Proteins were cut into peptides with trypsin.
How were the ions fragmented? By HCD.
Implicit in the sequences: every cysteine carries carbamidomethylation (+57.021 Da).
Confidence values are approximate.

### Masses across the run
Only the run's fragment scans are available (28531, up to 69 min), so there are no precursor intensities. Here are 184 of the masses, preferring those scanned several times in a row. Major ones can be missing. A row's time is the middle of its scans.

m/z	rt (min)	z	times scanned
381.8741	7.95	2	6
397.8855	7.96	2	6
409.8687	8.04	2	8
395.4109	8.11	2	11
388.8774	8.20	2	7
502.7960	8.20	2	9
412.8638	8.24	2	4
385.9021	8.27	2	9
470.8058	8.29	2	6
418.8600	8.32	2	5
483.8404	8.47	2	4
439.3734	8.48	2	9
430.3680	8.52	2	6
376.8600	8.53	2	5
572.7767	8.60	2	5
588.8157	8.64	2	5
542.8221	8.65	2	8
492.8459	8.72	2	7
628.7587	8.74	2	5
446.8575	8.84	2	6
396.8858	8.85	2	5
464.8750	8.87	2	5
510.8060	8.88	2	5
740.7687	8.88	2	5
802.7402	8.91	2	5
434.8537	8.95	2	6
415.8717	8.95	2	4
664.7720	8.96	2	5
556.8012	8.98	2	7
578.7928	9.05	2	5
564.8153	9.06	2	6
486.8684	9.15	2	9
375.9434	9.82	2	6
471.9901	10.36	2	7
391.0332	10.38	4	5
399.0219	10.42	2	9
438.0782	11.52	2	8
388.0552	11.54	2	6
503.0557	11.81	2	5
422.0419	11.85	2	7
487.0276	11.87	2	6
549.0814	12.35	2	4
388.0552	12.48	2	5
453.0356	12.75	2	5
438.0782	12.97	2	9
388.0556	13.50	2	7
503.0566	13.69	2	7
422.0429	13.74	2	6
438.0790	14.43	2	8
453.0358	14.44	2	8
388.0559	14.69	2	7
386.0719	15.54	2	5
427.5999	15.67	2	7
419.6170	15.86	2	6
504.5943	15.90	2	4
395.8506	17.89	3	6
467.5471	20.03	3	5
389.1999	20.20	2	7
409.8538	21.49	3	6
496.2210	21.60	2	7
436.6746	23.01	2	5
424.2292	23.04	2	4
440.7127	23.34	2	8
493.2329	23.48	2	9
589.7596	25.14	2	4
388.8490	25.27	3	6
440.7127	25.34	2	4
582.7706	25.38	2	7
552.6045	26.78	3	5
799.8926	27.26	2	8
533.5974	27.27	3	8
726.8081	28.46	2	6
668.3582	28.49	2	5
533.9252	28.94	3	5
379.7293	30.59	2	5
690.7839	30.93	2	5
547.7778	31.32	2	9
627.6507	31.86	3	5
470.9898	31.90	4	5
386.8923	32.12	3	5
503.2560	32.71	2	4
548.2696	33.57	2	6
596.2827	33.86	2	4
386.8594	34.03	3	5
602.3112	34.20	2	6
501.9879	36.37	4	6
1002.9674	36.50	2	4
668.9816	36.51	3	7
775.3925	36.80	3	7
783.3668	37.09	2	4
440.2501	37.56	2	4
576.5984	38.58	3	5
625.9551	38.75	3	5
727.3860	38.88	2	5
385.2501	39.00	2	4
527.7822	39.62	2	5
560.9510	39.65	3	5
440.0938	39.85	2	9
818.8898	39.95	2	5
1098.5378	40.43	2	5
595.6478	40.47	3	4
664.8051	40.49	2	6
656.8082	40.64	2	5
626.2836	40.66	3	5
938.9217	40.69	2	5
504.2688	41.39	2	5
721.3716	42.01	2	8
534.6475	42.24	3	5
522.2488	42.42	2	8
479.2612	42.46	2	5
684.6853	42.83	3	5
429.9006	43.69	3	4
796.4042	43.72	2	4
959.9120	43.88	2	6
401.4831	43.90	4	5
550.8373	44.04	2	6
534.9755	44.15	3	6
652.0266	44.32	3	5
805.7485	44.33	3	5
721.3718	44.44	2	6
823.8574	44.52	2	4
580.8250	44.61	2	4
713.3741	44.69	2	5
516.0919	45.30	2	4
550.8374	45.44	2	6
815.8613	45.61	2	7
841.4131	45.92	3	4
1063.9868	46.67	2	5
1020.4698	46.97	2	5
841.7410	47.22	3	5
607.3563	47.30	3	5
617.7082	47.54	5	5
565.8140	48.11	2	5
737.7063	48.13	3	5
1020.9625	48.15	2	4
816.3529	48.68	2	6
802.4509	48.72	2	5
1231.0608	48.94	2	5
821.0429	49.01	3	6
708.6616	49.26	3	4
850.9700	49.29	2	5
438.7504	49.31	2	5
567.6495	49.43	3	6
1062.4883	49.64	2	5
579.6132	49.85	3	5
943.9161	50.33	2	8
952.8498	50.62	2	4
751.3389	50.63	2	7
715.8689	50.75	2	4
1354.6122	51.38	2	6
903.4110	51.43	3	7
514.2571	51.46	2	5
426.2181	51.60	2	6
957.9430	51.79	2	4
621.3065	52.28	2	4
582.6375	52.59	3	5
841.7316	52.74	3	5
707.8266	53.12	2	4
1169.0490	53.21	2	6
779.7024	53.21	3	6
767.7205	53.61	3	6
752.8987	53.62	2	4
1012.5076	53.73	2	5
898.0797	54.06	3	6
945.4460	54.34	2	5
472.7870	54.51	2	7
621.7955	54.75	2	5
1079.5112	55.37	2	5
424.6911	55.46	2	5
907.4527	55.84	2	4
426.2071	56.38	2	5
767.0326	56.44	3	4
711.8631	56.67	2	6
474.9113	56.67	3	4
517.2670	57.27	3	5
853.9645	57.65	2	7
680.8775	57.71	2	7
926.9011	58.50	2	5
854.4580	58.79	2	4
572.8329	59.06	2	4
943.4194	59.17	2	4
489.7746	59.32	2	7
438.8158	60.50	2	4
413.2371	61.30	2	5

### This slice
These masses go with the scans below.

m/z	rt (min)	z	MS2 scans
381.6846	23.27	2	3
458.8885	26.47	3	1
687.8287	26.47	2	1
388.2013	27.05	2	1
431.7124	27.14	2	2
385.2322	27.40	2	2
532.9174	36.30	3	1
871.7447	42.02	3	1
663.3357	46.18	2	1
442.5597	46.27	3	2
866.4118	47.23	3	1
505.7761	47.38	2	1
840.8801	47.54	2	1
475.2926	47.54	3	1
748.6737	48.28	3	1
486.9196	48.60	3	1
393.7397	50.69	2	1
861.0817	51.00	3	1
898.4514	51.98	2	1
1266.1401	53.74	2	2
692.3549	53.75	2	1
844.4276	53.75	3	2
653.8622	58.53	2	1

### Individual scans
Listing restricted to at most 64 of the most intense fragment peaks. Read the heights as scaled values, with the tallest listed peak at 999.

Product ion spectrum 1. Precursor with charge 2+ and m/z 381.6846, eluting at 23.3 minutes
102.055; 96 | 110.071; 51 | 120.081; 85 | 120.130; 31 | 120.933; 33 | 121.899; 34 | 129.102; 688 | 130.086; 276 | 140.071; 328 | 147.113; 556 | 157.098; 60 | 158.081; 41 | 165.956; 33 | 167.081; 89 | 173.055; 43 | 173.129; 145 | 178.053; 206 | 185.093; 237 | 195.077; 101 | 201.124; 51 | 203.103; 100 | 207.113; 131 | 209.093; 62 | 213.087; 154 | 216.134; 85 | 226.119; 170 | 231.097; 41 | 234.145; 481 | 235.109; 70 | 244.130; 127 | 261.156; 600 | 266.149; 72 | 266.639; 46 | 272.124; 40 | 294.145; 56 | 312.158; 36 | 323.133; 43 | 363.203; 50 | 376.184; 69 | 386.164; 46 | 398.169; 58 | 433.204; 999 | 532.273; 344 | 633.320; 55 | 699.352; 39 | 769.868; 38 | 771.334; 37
Proposed peptide: ETVGDNK
How sure: almost certain, 99%
Alternative assignments: nothing close
Interpreted peaks: 102.055 a1+ | 129.102 y1-H2O+ | 130.086 y1-NH3+ | 147.113 y1+ | 157.098 internal VG | 173.055 internal GD | 173.129 internal TV-CO | 201.124 internal TV | 203.103 a2+ | 213.087 b2-H2O+ | 231.097 b2+ | 244.130 y2-NH3+ | 261.156 y2+ | 266.639 y5++ | 272.124 internal VGD | 312.158 b3-H2O+ | 376.184 y3+ | 386.164 internal VGDN | 433.204 y4+ | 532.273 y5+ | 633.320 y6+

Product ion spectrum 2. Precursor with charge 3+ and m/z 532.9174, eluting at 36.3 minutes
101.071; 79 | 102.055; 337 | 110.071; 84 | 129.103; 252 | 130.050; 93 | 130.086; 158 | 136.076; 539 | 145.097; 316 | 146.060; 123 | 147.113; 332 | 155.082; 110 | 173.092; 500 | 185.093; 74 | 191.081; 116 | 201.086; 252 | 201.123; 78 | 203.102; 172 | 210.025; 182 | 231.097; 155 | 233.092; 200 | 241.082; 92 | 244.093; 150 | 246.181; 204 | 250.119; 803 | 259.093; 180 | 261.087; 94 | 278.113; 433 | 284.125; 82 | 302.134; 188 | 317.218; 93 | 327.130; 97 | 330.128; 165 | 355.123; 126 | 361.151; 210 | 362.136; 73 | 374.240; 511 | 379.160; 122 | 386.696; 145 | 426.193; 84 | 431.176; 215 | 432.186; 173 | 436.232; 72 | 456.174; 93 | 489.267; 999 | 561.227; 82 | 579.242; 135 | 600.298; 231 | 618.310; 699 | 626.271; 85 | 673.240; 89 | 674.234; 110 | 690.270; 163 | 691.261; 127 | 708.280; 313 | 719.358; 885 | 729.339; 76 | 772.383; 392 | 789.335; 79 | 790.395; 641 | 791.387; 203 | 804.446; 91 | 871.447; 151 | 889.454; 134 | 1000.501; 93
Proposed peptide: NYTAEEVATEN[Deamidated]GAVK
How sure: almost certain, 99%
Alternative assignments: nothing close
Interpreted peaks: 102.055 imm. E | 129.103 y1-H2O+ | 130.086 y1-NH3+ | 136.076 imm. Y | 145.097 internal TA-CO | 147.113 y1+ | 155.082 internal TA-H2O | 173.092 internal TA | 201.086 internal AE | 203.102 internal TE-CO | 231.097 internal TE | 241.082 internal EE-H2O | 244.093 internal N[Deamidated]GA | 246.181 y2+ | 250.119 a2+ | 259.093 internal EE | 261.087 b2-NH3+ | 278.113 b2+ | 284.125 internal TAE-H2O | 302.134 internal TAE | 317.218 y3+ | 330.128 internal AEE | 361.151 b3-H2O+ | 362.136 b3-NH3+ | 374.240 y4+ | 379.160 b3+ | 386.696 y8-H2O++ | 431.176 internal TAEE | 432.186 b4-H2O+ | 436.232 y9-H2O++ | 489.267 y5+ | 561.227 b5-H2O+ | 579.242 b5+ | 600.298 y6-H2O+ | 618.310 y6+ | 690.270 b6-H2O+ | 691.261 b6-NH3+ | 708.280 b6+ | 719.358 y7+ | 772.383 y8-H2O+ | 789.335 b7-H2O+ | 790.395 y8+ | 871.447 y9-H2O+ | 1000.501 y10-H2O+

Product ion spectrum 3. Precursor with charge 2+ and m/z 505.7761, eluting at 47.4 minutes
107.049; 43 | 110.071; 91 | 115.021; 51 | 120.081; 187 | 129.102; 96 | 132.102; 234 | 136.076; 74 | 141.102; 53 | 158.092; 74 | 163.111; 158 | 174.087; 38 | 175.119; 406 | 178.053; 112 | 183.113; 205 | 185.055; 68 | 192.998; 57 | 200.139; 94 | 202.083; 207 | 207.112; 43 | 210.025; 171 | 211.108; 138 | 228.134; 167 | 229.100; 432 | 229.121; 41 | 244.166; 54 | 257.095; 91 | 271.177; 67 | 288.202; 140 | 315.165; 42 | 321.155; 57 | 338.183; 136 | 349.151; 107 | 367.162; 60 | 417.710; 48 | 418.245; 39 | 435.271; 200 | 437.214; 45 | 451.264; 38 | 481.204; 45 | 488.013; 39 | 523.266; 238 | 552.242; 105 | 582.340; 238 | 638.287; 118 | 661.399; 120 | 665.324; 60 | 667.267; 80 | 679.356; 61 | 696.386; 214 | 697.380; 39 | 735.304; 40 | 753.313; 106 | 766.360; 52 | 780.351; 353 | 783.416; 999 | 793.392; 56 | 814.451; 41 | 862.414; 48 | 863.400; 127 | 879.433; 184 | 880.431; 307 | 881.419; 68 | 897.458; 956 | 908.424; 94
Proposed peptide: INSNFFLR
How sure: almost certain, 99%
Alternative assignments: nothing close
Interpreted peaks: 120.081 imm. F | 158.092 y1-NH3+ | 174.087 internal NS-CO | 175.119 y1+ | 200.139 a2+ | 202.083 internal NS | 211.108 b2-NH3+ | 228.134 b2+ | 271.177 y2-NH3+ | 288.202 y2+ | 315.165 b3+ | 349.151 internal SNF | 418.245 y3-NH3+ | 435.271 y3+ | 582.340 y4+ | 679.356 y5-NH3+ | 696.386 y5+ | 783.416 y6+ | 880.431 y7-NH3+ | 897.458 y7+

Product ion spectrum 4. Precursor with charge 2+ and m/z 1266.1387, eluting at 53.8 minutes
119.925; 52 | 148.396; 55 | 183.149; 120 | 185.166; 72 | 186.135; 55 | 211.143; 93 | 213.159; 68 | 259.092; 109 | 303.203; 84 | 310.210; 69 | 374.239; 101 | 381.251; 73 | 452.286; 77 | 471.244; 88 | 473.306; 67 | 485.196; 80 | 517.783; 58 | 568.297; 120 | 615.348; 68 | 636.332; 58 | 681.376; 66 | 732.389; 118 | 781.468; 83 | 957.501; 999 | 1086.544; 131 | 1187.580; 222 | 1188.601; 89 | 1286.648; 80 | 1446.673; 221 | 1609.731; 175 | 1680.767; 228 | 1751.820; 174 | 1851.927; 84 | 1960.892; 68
Proposed peptide: LVEEPIVAAYCVTEPGAGSDVAGVK
How sure: almost certain, 99%
Alternative assignments: nothing close
Interpreted peaks: 183.149 internal PI-CO | 185.166 a2+ | 211.143 internal PI | 213.159 b2+ | 259.092 internal EE | 303.203 y3+ | 310.210 internal PIV | 374.239 y4+ | 381.251 internal PIVA | 452.286 internal PIVAA | 471.244 b4+ | 473.306 y5+ | 485.196 internal PGAGSD | 568.297 b5+ | 615.348 internal PIVAAY | 681.376 b6+ | 732.389 y8+ | 957.501 y11+ | 1086.544 y12+ | 1187.580 y13+ | 1286.648 y14+ | 1446.673 y15+ | 1609.731 y16+ | 1680.767 y17+ | 1751.820 y18+

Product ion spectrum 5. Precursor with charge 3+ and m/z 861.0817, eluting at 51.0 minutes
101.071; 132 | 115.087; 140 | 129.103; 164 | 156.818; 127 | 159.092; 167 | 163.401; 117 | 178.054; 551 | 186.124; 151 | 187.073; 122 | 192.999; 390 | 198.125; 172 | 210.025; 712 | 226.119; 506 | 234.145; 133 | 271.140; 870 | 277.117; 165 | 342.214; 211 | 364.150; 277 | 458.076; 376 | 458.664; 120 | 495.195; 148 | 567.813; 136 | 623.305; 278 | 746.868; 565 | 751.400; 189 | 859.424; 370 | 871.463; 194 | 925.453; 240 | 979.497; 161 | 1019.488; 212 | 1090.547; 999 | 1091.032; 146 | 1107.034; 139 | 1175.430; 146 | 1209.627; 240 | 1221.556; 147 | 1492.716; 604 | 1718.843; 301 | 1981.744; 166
Proposed peptide: VGNVSFEMPQPGEMVIDKPYSEK
How sure: highly likely, 90%
Alternative assignments: nothing close
Interpreted peaks: 101.071 imm. Q | 129.103 a2+ | 271.140 b3+ | 364.150 internal SFE | 623.305 y5+ | 746.868 y13++ | 751.400 y6+ | 859.424 y15++ | 979.497 y8+ | 1019.488 b19-H2O++ | 1209.627 y10+ | 1492.716 y13+

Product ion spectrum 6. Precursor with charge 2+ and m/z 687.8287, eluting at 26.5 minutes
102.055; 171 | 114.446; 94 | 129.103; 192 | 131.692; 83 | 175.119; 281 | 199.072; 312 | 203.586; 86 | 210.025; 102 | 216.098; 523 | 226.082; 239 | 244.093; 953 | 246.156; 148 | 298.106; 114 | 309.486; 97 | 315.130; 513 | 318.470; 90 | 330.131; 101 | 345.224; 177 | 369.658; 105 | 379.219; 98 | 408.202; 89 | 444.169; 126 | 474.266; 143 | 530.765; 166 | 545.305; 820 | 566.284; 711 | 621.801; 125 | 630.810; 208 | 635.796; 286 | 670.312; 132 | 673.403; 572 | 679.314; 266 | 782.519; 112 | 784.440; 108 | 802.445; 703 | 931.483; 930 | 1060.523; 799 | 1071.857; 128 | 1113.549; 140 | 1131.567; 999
Proposed peptide: NEAEEEKAEVAR
How sure: almost certain, 99%
Alternative assignments: nothing close
Interpreted peaks: 102.055 imm. E | 175.119 y1+ | 216.098 a2+ | 226.082 b2-H2O+ | 244.093 b2+ | 246.156 y2+ | 298.106 b3-NH3+ | 315.130 b3+ | 330.131 internal EAE | 345.224 y3+ | 444.169 b4+ | 474.266 y4+ | 530.765 y9++ | 545.305 y5+ | 566.284 y10++ | 621.801 y11-H2O++ | 630.810 y11++ | 673.403 y6+ | 679.314 precursor-NH3++ | 784.440 y7-H2O+ | 802.445 y7+ | 931.483 y8+ | 1060.523 y9+ | 1113.549 y10-H2O+ | 1131.567 y10+

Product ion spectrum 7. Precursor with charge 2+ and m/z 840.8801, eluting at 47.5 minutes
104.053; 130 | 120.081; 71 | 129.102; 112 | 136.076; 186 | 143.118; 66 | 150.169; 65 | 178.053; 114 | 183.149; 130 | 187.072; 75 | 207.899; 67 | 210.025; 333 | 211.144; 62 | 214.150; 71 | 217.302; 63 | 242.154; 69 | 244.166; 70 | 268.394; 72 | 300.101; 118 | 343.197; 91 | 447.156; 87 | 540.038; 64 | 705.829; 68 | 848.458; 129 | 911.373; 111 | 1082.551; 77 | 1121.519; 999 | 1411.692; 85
Proposed peptide: EGMELPISENNYER
How sure: highly likely, 85%
Alternative assignments: nothing close
Interpreted peaks: 104.053 imm. M | 136.076 imm. Y | 183.149 internal LP-CO | 187.072 b2+ | 211.144 internal LP | 300.101 b3-H2O+ | 447.156 b4+ | 911.373 y7+ | 1121.519 y9+

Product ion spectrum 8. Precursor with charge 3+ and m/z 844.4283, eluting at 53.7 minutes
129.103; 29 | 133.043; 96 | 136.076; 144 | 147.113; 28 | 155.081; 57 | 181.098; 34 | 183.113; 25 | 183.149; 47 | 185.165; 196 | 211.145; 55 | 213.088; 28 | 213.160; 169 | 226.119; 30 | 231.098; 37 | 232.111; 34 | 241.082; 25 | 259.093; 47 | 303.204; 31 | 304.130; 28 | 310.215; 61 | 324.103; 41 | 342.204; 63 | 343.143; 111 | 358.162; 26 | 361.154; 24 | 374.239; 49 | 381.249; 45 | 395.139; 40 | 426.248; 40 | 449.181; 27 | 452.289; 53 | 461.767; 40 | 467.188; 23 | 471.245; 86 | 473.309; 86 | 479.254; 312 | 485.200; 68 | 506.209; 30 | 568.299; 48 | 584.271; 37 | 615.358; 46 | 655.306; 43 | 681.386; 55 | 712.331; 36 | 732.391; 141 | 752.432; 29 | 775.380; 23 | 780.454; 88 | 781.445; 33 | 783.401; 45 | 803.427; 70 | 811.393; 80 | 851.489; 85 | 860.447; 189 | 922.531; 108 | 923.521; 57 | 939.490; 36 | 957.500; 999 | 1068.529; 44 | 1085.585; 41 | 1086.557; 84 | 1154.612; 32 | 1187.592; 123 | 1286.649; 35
Same neutral mass as scan 4, in a different charge state and at about the same time. Shared peaks include that scan's b6+, y3+, y4+, y5+, y8+, y11+, y13+ and y14+.
Proposed peptide: LVEEPIVAAYCVTEPGAGSDVAGVK
How sure: almost certain, 99%
Alternative assignments: nothing close
Interpreted peaks: 129.103 y1-H2O+ | 133.043 imm. C(cam) | 136.076 imm. Y | 147.113 y1+ | 155.081 internal PG | 183.149 internal PI-CO | 185.165 a2+ | 211.145 internal PI | 213.088 internal TE-H2O | 213.160 b2+ | 226.119 internal PGA | 231.098 internal TE | 241.082 internal EE-H2O | 259.093 internal EE | 303.204 y3+ | 310.215 internal PIV | 324.103 internal YC | 342.204 b3+ | 343.143 internal CVT-H2O | 358.162 internal VEE | 361.154 internal CVT | 374.239 y4+ | 381.249 internal PIVA | 395.139 internal AYC | 452.289 internal PIVAA | 471.245 b4+ | 473.309 y5+ | 479.254 y11++ | 485.200 internal PGAGSD | 568.299 b5+ | 681.386 b6+ | 732.391 y8+ | 780.454 b7+ | 803.427 y9+ | 851.489 b8+ | 860.447 y10+ | 922.531 b9+ | 939.490 y11-H2O+ | 957.500 y11+ | 1068.529 y12-H2O+ | 1085.585 b10+ | 1187.592 y13+ | 1286.649 y14+

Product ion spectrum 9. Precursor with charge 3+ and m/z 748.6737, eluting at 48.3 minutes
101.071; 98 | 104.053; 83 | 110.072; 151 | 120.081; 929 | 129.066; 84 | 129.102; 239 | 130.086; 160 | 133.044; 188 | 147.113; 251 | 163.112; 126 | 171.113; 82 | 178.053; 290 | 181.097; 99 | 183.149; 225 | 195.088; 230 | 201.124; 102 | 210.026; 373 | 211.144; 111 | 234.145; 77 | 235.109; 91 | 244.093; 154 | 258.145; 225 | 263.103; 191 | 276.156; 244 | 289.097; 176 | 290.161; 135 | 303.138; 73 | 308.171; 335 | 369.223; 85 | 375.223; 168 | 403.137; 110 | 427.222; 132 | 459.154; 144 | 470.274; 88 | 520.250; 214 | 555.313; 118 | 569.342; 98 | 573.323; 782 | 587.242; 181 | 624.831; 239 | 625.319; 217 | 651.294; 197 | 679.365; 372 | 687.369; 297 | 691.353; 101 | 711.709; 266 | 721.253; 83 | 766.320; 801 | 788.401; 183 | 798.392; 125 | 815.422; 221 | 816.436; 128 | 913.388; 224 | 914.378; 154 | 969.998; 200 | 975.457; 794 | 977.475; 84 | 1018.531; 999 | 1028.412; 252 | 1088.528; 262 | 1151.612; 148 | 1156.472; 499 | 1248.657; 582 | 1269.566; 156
Proposed peptide: HGLPDMDFDQLCQNPTVEK
How sure: almost certain, 99%
Alternative assignments: nothing close
Interpreted peaks: 101.071 imm. Q | 104.053 imm. M | 110.072 imm. H | 120.081 imm. F | 129.102 y1-H2O+ | 130.086 y1-NH3+ | 133.044 imm. C(cam) | 147.113 y1+ | 171.113 internal GL | 183.149 internal LP-CO | 195.088 b2+ | 201.124 internal TV | 211.144 internal LP | 235.109 internal DF-CO | 244.093 internal DQ | 258.145 y2-H2O+ | 263.103 internal DF | 276.156 y2+ | 289.097 internal CQ | 290.161 b3-H2O+ | 308.171 b3+ | 375.223 y3+ | 403.137 internal CQN | 427.222 internal PTVE | 459.154 internal PDMD | 520.250 b5+ | 555.313 y5-H2O+ | 573.323 y5+ | 651.294 b6+ | 687.369 y6+ | 721.253 internal PDMDFD | 766.320 b7+ | 798.392 y7-NH3+ | 815.422 y7+ | 913.388 b8+ | 975.457 y8+ | 1028.412 b9+ | 1088.528 y9+ | 1156.472 b10+ | 1269.566 b11+

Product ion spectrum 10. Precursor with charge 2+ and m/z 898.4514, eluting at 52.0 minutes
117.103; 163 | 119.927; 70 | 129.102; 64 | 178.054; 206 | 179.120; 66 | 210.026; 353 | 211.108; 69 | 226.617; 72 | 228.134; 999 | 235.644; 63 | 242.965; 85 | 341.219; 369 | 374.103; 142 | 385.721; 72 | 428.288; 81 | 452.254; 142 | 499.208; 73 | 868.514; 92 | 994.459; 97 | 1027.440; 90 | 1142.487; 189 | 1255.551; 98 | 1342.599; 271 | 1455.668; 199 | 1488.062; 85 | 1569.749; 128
Proposed peptide: VQIISLDEETSEFSAK
How sure: highly likely, 85%
Alternative assignments: nothing close
Interpreted peaks: 129.102 y1-H2O+ | 211.108 b2-NH3+ | 228.134 b2+ | 341.219 b3+ | 452.254 y4+ | 1027.440 y9+ | 1142.487 y10+ | 1255.551 y11+ | 1342.599 y12+ | 1455.668 y13+

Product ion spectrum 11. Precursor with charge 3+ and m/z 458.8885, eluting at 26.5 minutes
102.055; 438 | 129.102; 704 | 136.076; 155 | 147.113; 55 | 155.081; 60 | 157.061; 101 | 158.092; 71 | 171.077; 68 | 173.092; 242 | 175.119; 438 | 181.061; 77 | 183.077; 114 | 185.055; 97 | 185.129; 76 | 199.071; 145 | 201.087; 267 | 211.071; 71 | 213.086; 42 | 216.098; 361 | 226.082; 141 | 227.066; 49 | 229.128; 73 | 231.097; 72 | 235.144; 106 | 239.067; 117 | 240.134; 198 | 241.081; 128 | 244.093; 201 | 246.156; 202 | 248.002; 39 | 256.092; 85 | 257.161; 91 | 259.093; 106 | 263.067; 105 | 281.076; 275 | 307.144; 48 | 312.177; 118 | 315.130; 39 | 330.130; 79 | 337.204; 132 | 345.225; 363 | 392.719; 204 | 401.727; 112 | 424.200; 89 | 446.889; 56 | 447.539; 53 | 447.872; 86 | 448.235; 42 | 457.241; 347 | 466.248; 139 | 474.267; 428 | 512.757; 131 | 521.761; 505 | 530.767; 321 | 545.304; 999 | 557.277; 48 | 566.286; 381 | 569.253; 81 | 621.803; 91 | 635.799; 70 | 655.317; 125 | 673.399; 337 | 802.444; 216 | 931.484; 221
The same neutral mass as scan 6, at another charge and at about the same time. Recurring here: that scan's y3+, y4+, y5+, y6+, y7+, y8+, y9++ and y10++.
Proposed peptide: NEAEEEKAEVAR
How sure: almost certain, 99%
Alternative assignments: nothing close
Interpreted peaks: 102.055 imm. E | 158.092 y1-NH3+ | 173.092 internal EA-CO | 175.119 y1+ | 183.077 internal EA-H2O | 201.087 internal EA | 216.098 a2+ | 226.082 b2-H2O+ | 227.066 b2-NH3+ | 229.128 y2-NH3+ | 231.097 internal EE-CO | 241.081 internal EE-H2O | 244.093 b2+ | 246.156 y2+ | 259.093 internal EE | 315.130 b3+ | 330.130 internal EAE | 337.204 y6++ | 345.225 y3+ | 392.719 y7-H2O++ | 401.727 y7++ | 457.241 y4-NH3+ | 466.248 y8++ | 474.267 y4+ | 521.761 y9-H2O++ | 530.767 y9++ | 545.304 y5+ | 557.277 y10-H2O++ | 566.286 y10++ | 621.803 y11-H2O++ | 673.399 y6+ | 802.444 y7+ | 931.484 y8+

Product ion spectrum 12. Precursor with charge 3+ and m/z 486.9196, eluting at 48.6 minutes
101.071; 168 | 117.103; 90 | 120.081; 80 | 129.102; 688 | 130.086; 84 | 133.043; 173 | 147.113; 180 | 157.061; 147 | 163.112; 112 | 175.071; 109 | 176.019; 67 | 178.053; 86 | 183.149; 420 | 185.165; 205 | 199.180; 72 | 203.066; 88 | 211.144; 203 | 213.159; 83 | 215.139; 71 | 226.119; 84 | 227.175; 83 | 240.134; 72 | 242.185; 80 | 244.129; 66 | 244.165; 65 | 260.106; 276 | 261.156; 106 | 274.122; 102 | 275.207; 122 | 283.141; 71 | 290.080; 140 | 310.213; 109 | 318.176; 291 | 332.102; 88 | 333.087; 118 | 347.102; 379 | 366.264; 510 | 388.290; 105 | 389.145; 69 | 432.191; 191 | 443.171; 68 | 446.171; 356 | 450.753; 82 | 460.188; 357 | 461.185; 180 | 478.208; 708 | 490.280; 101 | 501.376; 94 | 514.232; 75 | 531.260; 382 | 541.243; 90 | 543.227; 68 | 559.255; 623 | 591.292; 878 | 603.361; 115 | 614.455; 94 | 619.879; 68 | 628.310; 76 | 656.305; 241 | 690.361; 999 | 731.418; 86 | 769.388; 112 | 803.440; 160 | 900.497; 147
Proposed peptide: VCEGIPIVLCGNK
How sure: almost certain, 99%
Alternative assignments: nothing close
Interpreted peaks: 129.102 y1-H2O+ | 130.086 y1-NH3+ | 133.043 imm. C(cam) | 147.113 y1+ | 183.149 internal IP-CO | 185.165 internal IV-CO | 211.144 internal IP | 213.159 internal IV | 244.129 y2-NH3+ | 260.106 b2+ | 261.156 y2+ | 274.122 internal LC | 290.080 internal CE | 310.213 internal PIV | 318.176 y3+ | 332.102 internal CGN | 347.102 internal CEG | 389.145 b3+ | 446.171 b4+ | 450.753 y8++ | 460.188 internal CEGI | 461.185 y4-NH3+ | 478.208 y4+ | 531.260 a5+ | 541.243 b5-H2O+ | 559.255 b5+ | 591.292 y5+ | 628.310 a6+ | 656.305 b6+ | 690.361 y6+ | 769.388 b7+ | 803.440 y7+ | 900.497 y8+

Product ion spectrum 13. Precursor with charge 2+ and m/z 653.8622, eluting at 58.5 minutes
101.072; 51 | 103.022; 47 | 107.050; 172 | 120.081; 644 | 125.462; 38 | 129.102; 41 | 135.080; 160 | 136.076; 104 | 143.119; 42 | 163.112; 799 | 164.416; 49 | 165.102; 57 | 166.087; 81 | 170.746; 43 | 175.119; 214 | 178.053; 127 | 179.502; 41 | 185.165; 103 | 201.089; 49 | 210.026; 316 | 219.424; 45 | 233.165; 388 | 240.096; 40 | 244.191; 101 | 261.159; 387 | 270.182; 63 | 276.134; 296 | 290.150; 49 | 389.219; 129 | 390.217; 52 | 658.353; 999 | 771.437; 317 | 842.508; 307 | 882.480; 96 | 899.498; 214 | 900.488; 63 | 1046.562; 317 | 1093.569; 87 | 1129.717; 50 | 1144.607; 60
Proposed peptide: FLFQLPASIDR
How sure: almost certain, 99%
Alternative assignments: nothing close
Interpreted peaks: 101.072 imm. Q | 120.081 imm. F | 175.119 y1+ | 233.165 a2+ | 261.159 b2+ | 276.134 internal FQ | 290.150 y2+ | 389.219 internal LFQ | 390.217 b3-H2O+ | 658.353 y6+ | 771.437 y7+ | 899.498 y8+ | 1046.562 y9+

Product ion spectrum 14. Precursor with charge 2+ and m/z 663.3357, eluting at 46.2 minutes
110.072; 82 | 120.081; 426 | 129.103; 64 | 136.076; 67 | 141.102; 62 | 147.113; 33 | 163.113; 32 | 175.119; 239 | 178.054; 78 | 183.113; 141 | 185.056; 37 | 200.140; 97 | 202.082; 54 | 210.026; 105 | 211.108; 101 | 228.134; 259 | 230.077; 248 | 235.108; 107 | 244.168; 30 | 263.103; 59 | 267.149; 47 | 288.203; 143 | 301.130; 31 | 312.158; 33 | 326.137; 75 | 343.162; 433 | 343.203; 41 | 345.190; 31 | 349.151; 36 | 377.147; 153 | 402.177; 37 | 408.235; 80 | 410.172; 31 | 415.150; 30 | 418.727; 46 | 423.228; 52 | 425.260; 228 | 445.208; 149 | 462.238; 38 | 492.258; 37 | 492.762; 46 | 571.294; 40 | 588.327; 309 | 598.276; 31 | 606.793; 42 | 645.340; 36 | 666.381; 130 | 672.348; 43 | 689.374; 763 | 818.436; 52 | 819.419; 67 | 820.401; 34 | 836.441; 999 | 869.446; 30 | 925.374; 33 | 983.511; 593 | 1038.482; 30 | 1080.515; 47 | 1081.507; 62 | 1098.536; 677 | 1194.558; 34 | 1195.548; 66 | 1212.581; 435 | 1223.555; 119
Proposed peptide: INDFFTYHIR
How sure: almost certain, 99%
Alternative assignments: nothing close
Interpreted peaks: 110.072 imm. H | 120.081 imm. F | 136.076 imm. Y | 175.119 y1+ | 200.140 a2+ | 202.082 internal ND-CO | 211.108 b2-NH3+ | 228.134 b2+ | 230.077 internal ND | 235.108 internal DF-CO | 263.103 internal DF | 288.203 y2+ | 301.130 internal YH | 326.137 b3-NH3+ | 343.162 b3+ | 345.190 y5++ | 377.147 internal NDF | 402.177 internal TYH | 408.235 y3-NH3+ | 410.172 internal DFF | 418.727 y6++ | 425.260 y3+ | 492.258 y7++ | 571.294 y4-NH3+ | 588.327 y4+ | 598.276 y9-NH3++ | 606.793 y9++ | 672.348 y5-NH3+ | 689.374 y5+ | 818.436 y6-H2O+ | 819.419 y6-NH3+ | 836.441 y6+ | 983.511 y7+ | 1081.507 y8-NH3+ | 1098.536 y8+ | 1195.548 y9-NH3+ | 1212.581 y9+

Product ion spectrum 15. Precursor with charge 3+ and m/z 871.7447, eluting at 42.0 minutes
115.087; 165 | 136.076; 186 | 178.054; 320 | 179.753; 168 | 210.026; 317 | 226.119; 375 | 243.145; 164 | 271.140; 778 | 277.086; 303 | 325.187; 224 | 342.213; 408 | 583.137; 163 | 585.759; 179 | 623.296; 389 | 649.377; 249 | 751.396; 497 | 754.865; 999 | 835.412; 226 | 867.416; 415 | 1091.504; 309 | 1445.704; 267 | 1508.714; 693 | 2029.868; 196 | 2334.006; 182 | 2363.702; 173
Relative to scan 5, the neutral mass is about 31.99 Da heavier. Shared peaks include scan 5's b3+, y5+ and y6+.
Proposed peptide: VGNVSFEM[Oxidation]PQPGEM[Oxidation]VIDKPYSEK
How sure: about even, 60%
Alternative assignments: nothing close
Interpreted peaks: 136.076 imm. Y | 226.119 internal PQ | 243.145 a3+ | 271.140 b3+ | 623.296 y5+ | 751.396 y6+ | 754.865 y13++ | 867.416 y15++ | 1508.714 y13+

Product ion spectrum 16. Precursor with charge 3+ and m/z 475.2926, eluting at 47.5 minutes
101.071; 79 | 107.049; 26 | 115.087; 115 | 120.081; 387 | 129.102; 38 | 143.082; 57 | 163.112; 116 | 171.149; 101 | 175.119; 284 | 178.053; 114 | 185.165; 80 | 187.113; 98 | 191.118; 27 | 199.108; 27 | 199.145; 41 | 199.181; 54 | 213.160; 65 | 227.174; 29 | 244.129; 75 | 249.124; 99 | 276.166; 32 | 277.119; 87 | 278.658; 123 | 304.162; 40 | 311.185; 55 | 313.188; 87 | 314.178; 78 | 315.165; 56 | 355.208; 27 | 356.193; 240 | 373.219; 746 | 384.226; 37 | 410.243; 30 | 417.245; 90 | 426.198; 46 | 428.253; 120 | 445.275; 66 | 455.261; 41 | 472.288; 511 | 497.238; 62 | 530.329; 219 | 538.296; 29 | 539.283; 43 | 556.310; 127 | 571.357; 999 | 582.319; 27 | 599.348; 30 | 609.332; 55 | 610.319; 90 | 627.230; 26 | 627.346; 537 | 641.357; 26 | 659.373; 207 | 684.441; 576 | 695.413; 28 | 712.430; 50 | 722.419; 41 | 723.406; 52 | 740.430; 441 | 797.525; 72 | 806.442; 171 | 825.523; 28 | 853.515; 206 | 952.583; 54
Proposed peptide: KDAIQALIVVPTR
How sure: almost certain, 99%
Alternative assignments: nothing close
Interpreted peaks: 101.071 imm. Q | 171.149 internal VV-CO | 175.119 y1+ | 185.165 internal IV-CO | 187.113 y3++ | 199.108 internal PT | 199.145 internal VV | 199.181 internal LI-CO | 213.160 internal IV | 227.174 internal LI | 244.129 b2+ | 276.166 y2+ | 278.658 b5++ | 313.188 internal AIQ | 314.178 b6++ | 315.165 b3+ | 355.208 y3-H2O+ | 356.193 y3-NH3+ | 373.219 y3+ | 384.226 internal AIQA | 410.243 b4-H2O+ | 428.253 b4+ | 455.261 y4-NH3+ | 472.288 y4+ | 538.296 b5-H2O+ | 539.283 b5-NH3+ | 556.310 b5+ | 571.357 y5+ | 599.348 a6+ | 609.332 b6-H2O+ | 610.319 b6-NH3+ | 627.346 b6+ | 684.441 y6+ | 722.419 b7-H2O+ | 723.406 b7-NH3+ | 740.430 b7+ | 797.525 y7+ | 825.523 a8+ | 853.515 b8+ | 952.583 b9+
Looks chimeric with: AAFELLER (2+, m/z 474.76): 143.082 b2+ | 304.162 y2+ | 417.245 y3+ | 530.329 y4+ | 659.373 y5+ | 806.442 y6+

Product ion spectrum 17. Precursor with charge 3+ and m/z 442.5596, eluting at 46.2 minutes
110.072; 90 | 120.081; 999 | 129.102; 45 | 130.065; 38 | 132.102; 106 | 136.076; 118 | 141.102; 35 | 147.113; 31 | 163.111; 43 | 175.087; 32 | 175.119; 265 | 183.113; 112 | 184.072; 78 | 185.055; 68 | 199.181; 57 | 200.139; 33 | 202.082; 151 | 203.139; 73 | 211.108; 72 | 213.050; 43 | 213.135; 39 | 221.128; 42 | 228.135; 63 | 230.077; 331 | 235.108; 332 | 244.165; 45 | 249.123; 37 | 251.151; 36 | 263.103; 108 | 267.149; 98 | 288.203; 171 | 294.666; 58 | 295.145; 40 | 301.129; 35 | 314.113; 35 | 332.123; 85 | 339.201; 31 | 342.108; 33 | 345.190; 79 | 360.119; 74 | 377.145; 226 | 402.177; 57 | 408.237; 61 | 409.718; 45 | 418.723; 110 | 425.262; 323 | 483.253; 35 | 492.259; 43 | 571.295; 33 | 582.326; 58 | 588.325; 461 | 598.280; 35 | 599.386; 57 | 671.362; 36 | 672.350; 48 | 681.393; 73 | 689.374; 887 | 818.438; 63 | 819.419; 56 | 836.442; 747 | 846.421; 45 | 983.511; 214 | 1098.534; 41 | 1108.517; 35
The same neutral mass as scan 14, at another charge and at about the same time. Recurring here: scan 14's y4+, y5+, y5++, y6+, y6++, y7+, y7++ and y8+.
Proposed peptide: INDFFTYHIR
How sure: almost certain, 99%
Alternative assignments: nothing close
Interpreted peaks: 110.072 imm. H | 120.081 imm. F | 136.076 imm. Y | 175.119 y1+ | 200.139 a2+ | 202.082 internal ND-CO | 211.108 b2-NH3+ | 213.135 y3++ | 221.128 internal FT-CO | 228.135 b2+ | 230.077 internal ND | 235.108 internal DF-CO | 249.123 internal FT | 251.151 internal HI | 263.103 internal DF | 267.149 internal FF-CO | 288.203 y2+ | 294.666 y4++ | 295.145 internal FF | 301.129 internal YH | 345.190 y5++ | 377.145 internal NDF | 402.177 internal TYH | 408.237 y3-NH3+ | 409.718 y6-H2O++ | 418.723 y6++ | 425.262 y3+ | 483.253 y7-H2O++ | 492.259 y7++ | 571.295 y4-NH3+ | 588.325 y4+ | 598.280 y9-NH3++ | 671.362 y5-H2O+ | 672.350 y5-NH3+ | 689.374 y5+ | 818.438 y6-H2O+ | 819.419 y6-NH3+ | 836.442 y6+ | 983.511 y7+ | 1098.534 y8+

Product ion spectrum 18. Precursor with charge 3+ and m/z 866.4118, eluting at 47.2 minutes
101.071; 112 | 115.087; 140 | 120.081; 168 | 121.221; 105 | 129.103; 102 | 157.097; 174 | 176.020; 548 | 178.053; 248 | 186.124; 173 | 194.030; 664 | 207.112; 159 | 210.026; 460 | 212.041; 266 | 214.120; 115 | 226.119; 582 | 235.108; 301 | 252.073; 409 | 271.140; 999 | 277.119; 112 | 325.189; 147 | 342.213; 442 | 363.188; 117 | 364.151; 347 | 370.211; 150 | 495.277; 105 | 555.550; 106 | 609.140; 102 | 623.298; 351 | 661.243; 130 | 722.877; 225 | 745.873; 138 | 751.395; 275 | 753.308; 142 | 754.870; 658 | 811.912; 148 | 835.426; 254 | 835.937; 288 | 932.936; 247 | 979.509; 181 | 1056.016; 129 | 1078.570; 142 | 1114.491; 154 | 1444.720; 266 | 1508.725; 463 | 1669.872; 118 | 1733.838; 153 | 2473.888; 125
Against scan 5, the neutral mass is about 15.99 Da heavier. Shared peaks include that scan's b3+, y5+, y6+ and y8+. Shifted by that mass, divided by the ion's charge: scan 5's y13+ to 1508.725, y13++ to 754.870.
Proposed peptide: VGNVSFEMPQPGEM[Oxidation]VIDKPYSEK
How sure: almost certain, 98%
Alternative assignments: nothing close
Interpreted peaks: 101.071 imm. Q | 120.081 imm. F | 129.103 a2+ | 157.097 b2+ | 271.140 b3+ | 342.213 a4+ | 363.188 y3+ | 364.151 internal SFE | 370.211 b4+ | 623.298 y5+ | 745.873 y13-H2O++ | 751.395 y6+ | 754.870 y13++ | 932.936 y16++ | 979.509 y8+ | 1078.570 y9+ | 1508.725 y13+ | 1733.838 y15+

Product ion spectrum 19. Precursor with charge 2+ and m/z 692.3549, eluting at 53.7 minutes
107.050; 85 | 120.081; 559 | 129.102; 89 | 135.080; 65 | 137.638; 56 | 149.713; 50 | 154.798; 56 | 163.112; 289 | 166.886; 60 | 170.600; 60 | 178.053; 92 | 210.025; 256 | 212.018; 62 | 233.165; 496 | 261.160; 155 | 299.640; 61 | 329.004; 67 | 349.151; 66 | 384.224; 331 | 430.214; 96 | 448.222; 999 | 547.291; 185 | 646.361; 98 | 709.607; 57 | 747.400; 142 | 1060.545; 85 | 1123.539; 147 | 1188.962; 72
Proposed peptide: IFGN[Deamidated]GFTVVPM[Oxidation]GK
How sure: more likely than not, 80%
Alternative assignments: nothing close
Interpreted peaks: 120.081 imm. F | 129.102 y1-H2O+ | 233.165 a2+ | 261.160 b2+ | 384.224 y4-CH4SO+ | 430.214 y4-H2O+ | 448.222 y4+ | 547.291 y5+ | 646.361 y6+ | 747.400 y7+ | 1123.539 y11+

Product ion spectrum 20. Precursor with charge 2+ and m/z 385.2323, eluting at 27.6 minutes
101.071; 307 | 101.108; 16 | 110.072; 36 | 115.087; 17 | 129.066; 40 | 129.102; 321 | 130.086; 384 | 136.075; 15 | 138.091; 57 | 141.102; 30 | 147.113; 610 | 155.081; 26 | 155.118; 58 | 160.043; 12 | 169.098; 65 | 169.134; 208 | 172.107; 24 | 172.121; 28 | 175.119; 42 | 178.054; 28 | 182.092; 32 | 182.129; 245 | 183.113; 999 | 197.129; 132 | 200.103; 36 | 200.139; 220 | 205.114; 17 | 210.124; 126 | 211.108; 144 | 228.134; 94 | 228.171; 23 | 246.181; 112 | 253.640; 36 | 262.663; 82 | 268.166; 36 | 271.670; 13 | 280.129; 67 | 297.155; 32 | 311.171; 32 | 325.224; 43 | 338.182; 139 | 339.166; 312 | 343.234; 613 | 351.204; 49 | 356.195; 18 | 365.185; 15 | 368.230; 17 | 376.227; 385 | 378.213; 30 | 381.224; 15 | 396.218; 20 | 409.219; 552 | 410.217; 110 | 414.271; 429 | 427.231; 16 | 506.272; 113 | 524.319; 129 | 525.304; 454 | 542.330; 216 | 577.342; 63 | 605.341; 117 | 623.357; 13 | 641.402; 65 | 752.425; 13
Proposed peptide: QVQAPVK
How sure: almost certain, 99%
Alternative assignments: nothing close
Interpreted peaks: 101.071 a1+ | 101.108 imm. K | 129.102 y1-H2O+ | 130.086 y1-NH3+ | 141.102 internal AP-CO | 147.113 y1+ | 169.098 internal AP | 169.134 internal PV-CO | 172.107 internal QA-CO | 197.129 internal PV | 200.103 internal QA | 200.139 a2+ | 210.124 b2-H2O+ | 211.108 b2-NH3+ | 228.134 b2+ | 228.171 y2-H2O+ | 246.181 y2+ | 268.166 internal APV | 271.670 y5++ | 297.155 internal QAP | 325.224 y3-H2O+ | 338.182 b3-H2O+ | 339.166 b3-NH3+ | 343.234 y3+ | 356.195 b3+ | 376.227 precursor-H2O++ | 409.219 b4-H2O+ | 414.271 y4+ | 427.231 b4+ | 506.272 b5-H2O+ | 525.304 y5-NH3+ | 542.330 y5+ | 605.341 b6-H2O+ | 623.357 b6+ | 641.402 y6+

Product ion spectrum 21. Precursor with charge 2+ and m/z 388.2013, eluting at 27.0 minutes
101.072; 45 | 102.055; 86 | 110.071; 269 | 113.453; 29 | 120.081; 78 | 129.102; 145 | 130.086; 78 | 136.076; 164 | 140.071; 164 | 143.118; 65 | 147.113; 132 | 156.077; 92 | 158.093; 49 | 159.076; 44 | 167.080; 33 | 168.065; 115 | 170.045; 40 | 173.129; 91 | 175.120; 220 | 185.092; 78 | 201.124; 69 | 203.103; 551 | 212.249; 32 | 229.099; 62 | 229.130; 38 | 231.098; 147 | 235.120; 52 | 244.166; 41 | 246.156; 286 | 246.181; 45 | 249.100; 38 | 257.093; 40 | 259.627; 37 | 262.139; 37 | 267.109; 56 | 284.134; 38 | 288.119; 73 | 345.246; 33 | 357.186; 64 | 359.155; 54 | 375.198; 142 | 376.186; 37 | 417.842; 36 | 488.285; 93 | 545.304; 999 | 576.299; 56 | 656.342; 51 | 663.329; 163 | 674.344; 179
Proposed peptide: TEGIEAR
How sure: almost certain, 99%
Alternative assignments: nothing close
Interpreted peaks: 102.055 imm. E | 158.093 y1-NH3+ | 175.120 y1+ | 203.103 a2+ | 229.130 y2-NH3+ | 231.098 b2+ | 246.156 y2+ | 288.119 b3+ | 357.186 y3-H2O+ | 375.198 y3+ | 488.285 y4+ | 545.304 y5+ | 656.342 y6-H2O+ | 674.344 y6+

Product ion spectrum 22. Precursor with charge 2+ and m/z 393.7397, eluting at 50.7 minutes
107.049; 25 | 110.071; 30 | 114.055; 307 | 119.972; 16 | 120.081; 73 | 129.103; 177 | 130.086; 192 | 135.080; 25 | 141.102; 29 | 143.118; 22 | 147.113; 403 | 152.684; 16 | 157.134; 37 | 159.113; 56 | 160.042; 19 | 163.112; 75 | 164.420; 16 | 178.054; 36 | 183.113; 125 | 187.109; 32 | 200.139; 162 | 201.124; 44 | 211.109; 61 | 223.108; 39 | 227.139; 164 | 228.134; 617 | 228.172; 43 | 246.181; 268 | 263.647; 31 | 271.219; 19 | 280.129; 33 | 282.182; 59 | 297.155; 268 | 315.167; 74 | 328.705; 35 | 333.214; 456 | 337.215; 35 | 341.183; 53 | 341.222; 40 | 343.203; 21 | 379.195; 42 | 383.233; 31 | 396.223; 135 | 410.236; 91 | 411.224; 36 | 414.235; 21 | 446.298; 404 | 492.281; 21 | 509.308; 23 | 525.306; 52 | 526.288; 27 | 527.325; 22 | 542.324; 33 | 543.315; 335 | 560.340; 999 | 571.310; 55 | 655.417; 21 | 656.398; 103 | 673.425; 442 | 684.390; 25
Proposed peptide: [Acetyl]-ALNLSVK
How sure: highly likely, 90%
Alternative assignments: [Acetyl]-ALNISVK (less likely, 10%)
Leucine and isoleucine cannot be told apart here.
Interpreted peaks for the first candidate: 114.055 b1+ | 129.103 y1-H2O+ | 130.086 y1-NH3+ | 147.113 y1+ | 159.113 internal SV-CO | 183.113 internal LS-H2O | 187.109 internal SV | 200.139 internal LN-CO | 201.124 internal LS | 227.139 b2+ | 228.134 internal LN | 228.172 y2-H2O+ | 246.181 y2+ | 297.155 internal NLS-H2O | 315.167 internal NLS | 328.705 y6-NH3++ | 333.214 y3+ | 337.215 y6++ | 341.183 b3+ | 414.235 internal NLSV | 446.298 y4+ | 542.324 y5-H2O+ | 543.315 y5-NH3+ | 560.340 y5+ | 655.417 y6-H2O+ | 656.398 y6-NH3+ | 673.425 y6+

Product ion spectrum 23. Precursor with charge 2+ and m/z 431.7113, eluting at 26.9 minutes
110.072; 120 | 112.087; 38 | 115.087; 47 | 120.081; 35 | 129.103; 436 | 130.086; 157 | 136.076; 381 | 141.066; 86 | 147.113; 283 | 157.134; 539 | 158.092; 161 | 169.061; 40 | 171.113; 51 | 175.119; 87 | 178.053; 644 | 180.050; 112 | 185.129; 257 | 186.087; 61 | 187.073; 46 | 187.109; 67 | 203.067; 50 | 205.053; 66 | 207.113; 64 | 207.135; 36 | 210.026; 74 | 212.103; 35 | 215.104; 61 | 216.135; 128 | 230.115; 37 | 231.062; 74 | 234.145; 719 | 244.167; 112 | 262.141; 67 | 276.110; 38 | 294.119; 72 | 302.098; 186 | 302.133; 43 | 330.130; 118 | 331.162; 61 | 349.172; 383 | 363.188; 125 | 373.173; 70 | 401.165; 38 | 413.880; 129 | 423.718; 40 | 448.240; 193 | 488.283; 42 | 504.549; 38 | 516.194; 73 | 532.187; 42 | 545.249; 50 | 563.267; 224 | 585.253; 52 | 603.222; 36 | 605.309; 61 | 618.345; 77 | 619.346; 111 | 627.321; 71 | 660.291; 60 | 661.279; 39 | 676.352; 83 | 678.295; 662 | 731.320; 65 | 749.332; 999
Proposed peptide: IADDVDSK
How sure: almost certain, 99%
Alternative assignments: nothing close
Interpreted peaks: 129.103 y1-H2O+ | 130.086 y1-NH3+ | 147.113 y1+ | 157.134 a2+ | 185.129 b2+ | 187.073 internal AD | 187.109 internal DV-CO | 203.067 internal DS | 215.104 internal DV | 216.135 y2-H2O+ | 231.062 internal DD | 234.145 y2+ | 302.098 internal ADD | 302.133 internal VDS | 330.130 internal DDV | 331.162 y3-H2O+ | 349.172 y3+ | 401.165 internal ADDV | 448.240 y4+ | 563.267 y5+ | 678.295 y6+ | 731.320 y7-H2O+ | 749.332 y7+

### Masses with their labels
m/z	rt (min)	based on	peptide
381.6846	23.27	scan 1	ETVGDNK
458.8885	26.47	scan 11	NEAEEEKAEVAR
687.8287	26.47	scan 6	NEAEEEKAEVAR
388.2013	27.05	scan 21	TEGIEAR
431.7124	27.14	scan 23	IADDVDSK
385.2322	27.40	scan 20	QVQAPVK
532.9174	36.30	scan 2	NYTAEEVATEN[Deamidated]GAVK
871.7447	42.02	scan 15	VGNVSFEM[Oxidation]PQPGEM[Oxidation]VIDKPYSEK (uncertain)
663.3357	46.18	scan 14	INDFFTYHIR
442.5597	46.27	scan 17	INDFFTYHIR
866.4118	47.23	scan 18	VGNVSFEMPQPGEM[Oxidation]VIDKPYSEK
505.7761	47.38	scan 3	INSNFFLR
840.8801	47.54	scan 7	EGMELPISENNYER
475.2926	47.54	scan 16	KDAIQALIVVPTR
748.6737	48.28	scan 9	HGLPDMDFDQLCQNPTVEK
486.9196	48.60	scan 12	VCEGIPIVLCGNK
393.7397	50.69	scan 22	[Acetyl]-ALNLSVK
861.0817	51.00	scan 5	VGNVSFEMPQPGEMVIDKPYSEK
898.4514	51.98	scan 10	VQIISLDEETSEFSAK
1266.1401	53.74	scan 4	LVEEPIVAAYCVTEPGAGSDVAGVK
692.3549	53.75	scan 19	IFGN[Deamidated]GFTVVPM[Oxidation]GK (uncertain)
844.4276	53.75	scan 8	LVEEPIVAAYCVTEPGAGSDVAGVK
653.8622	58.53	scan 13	FLFQLPASIDR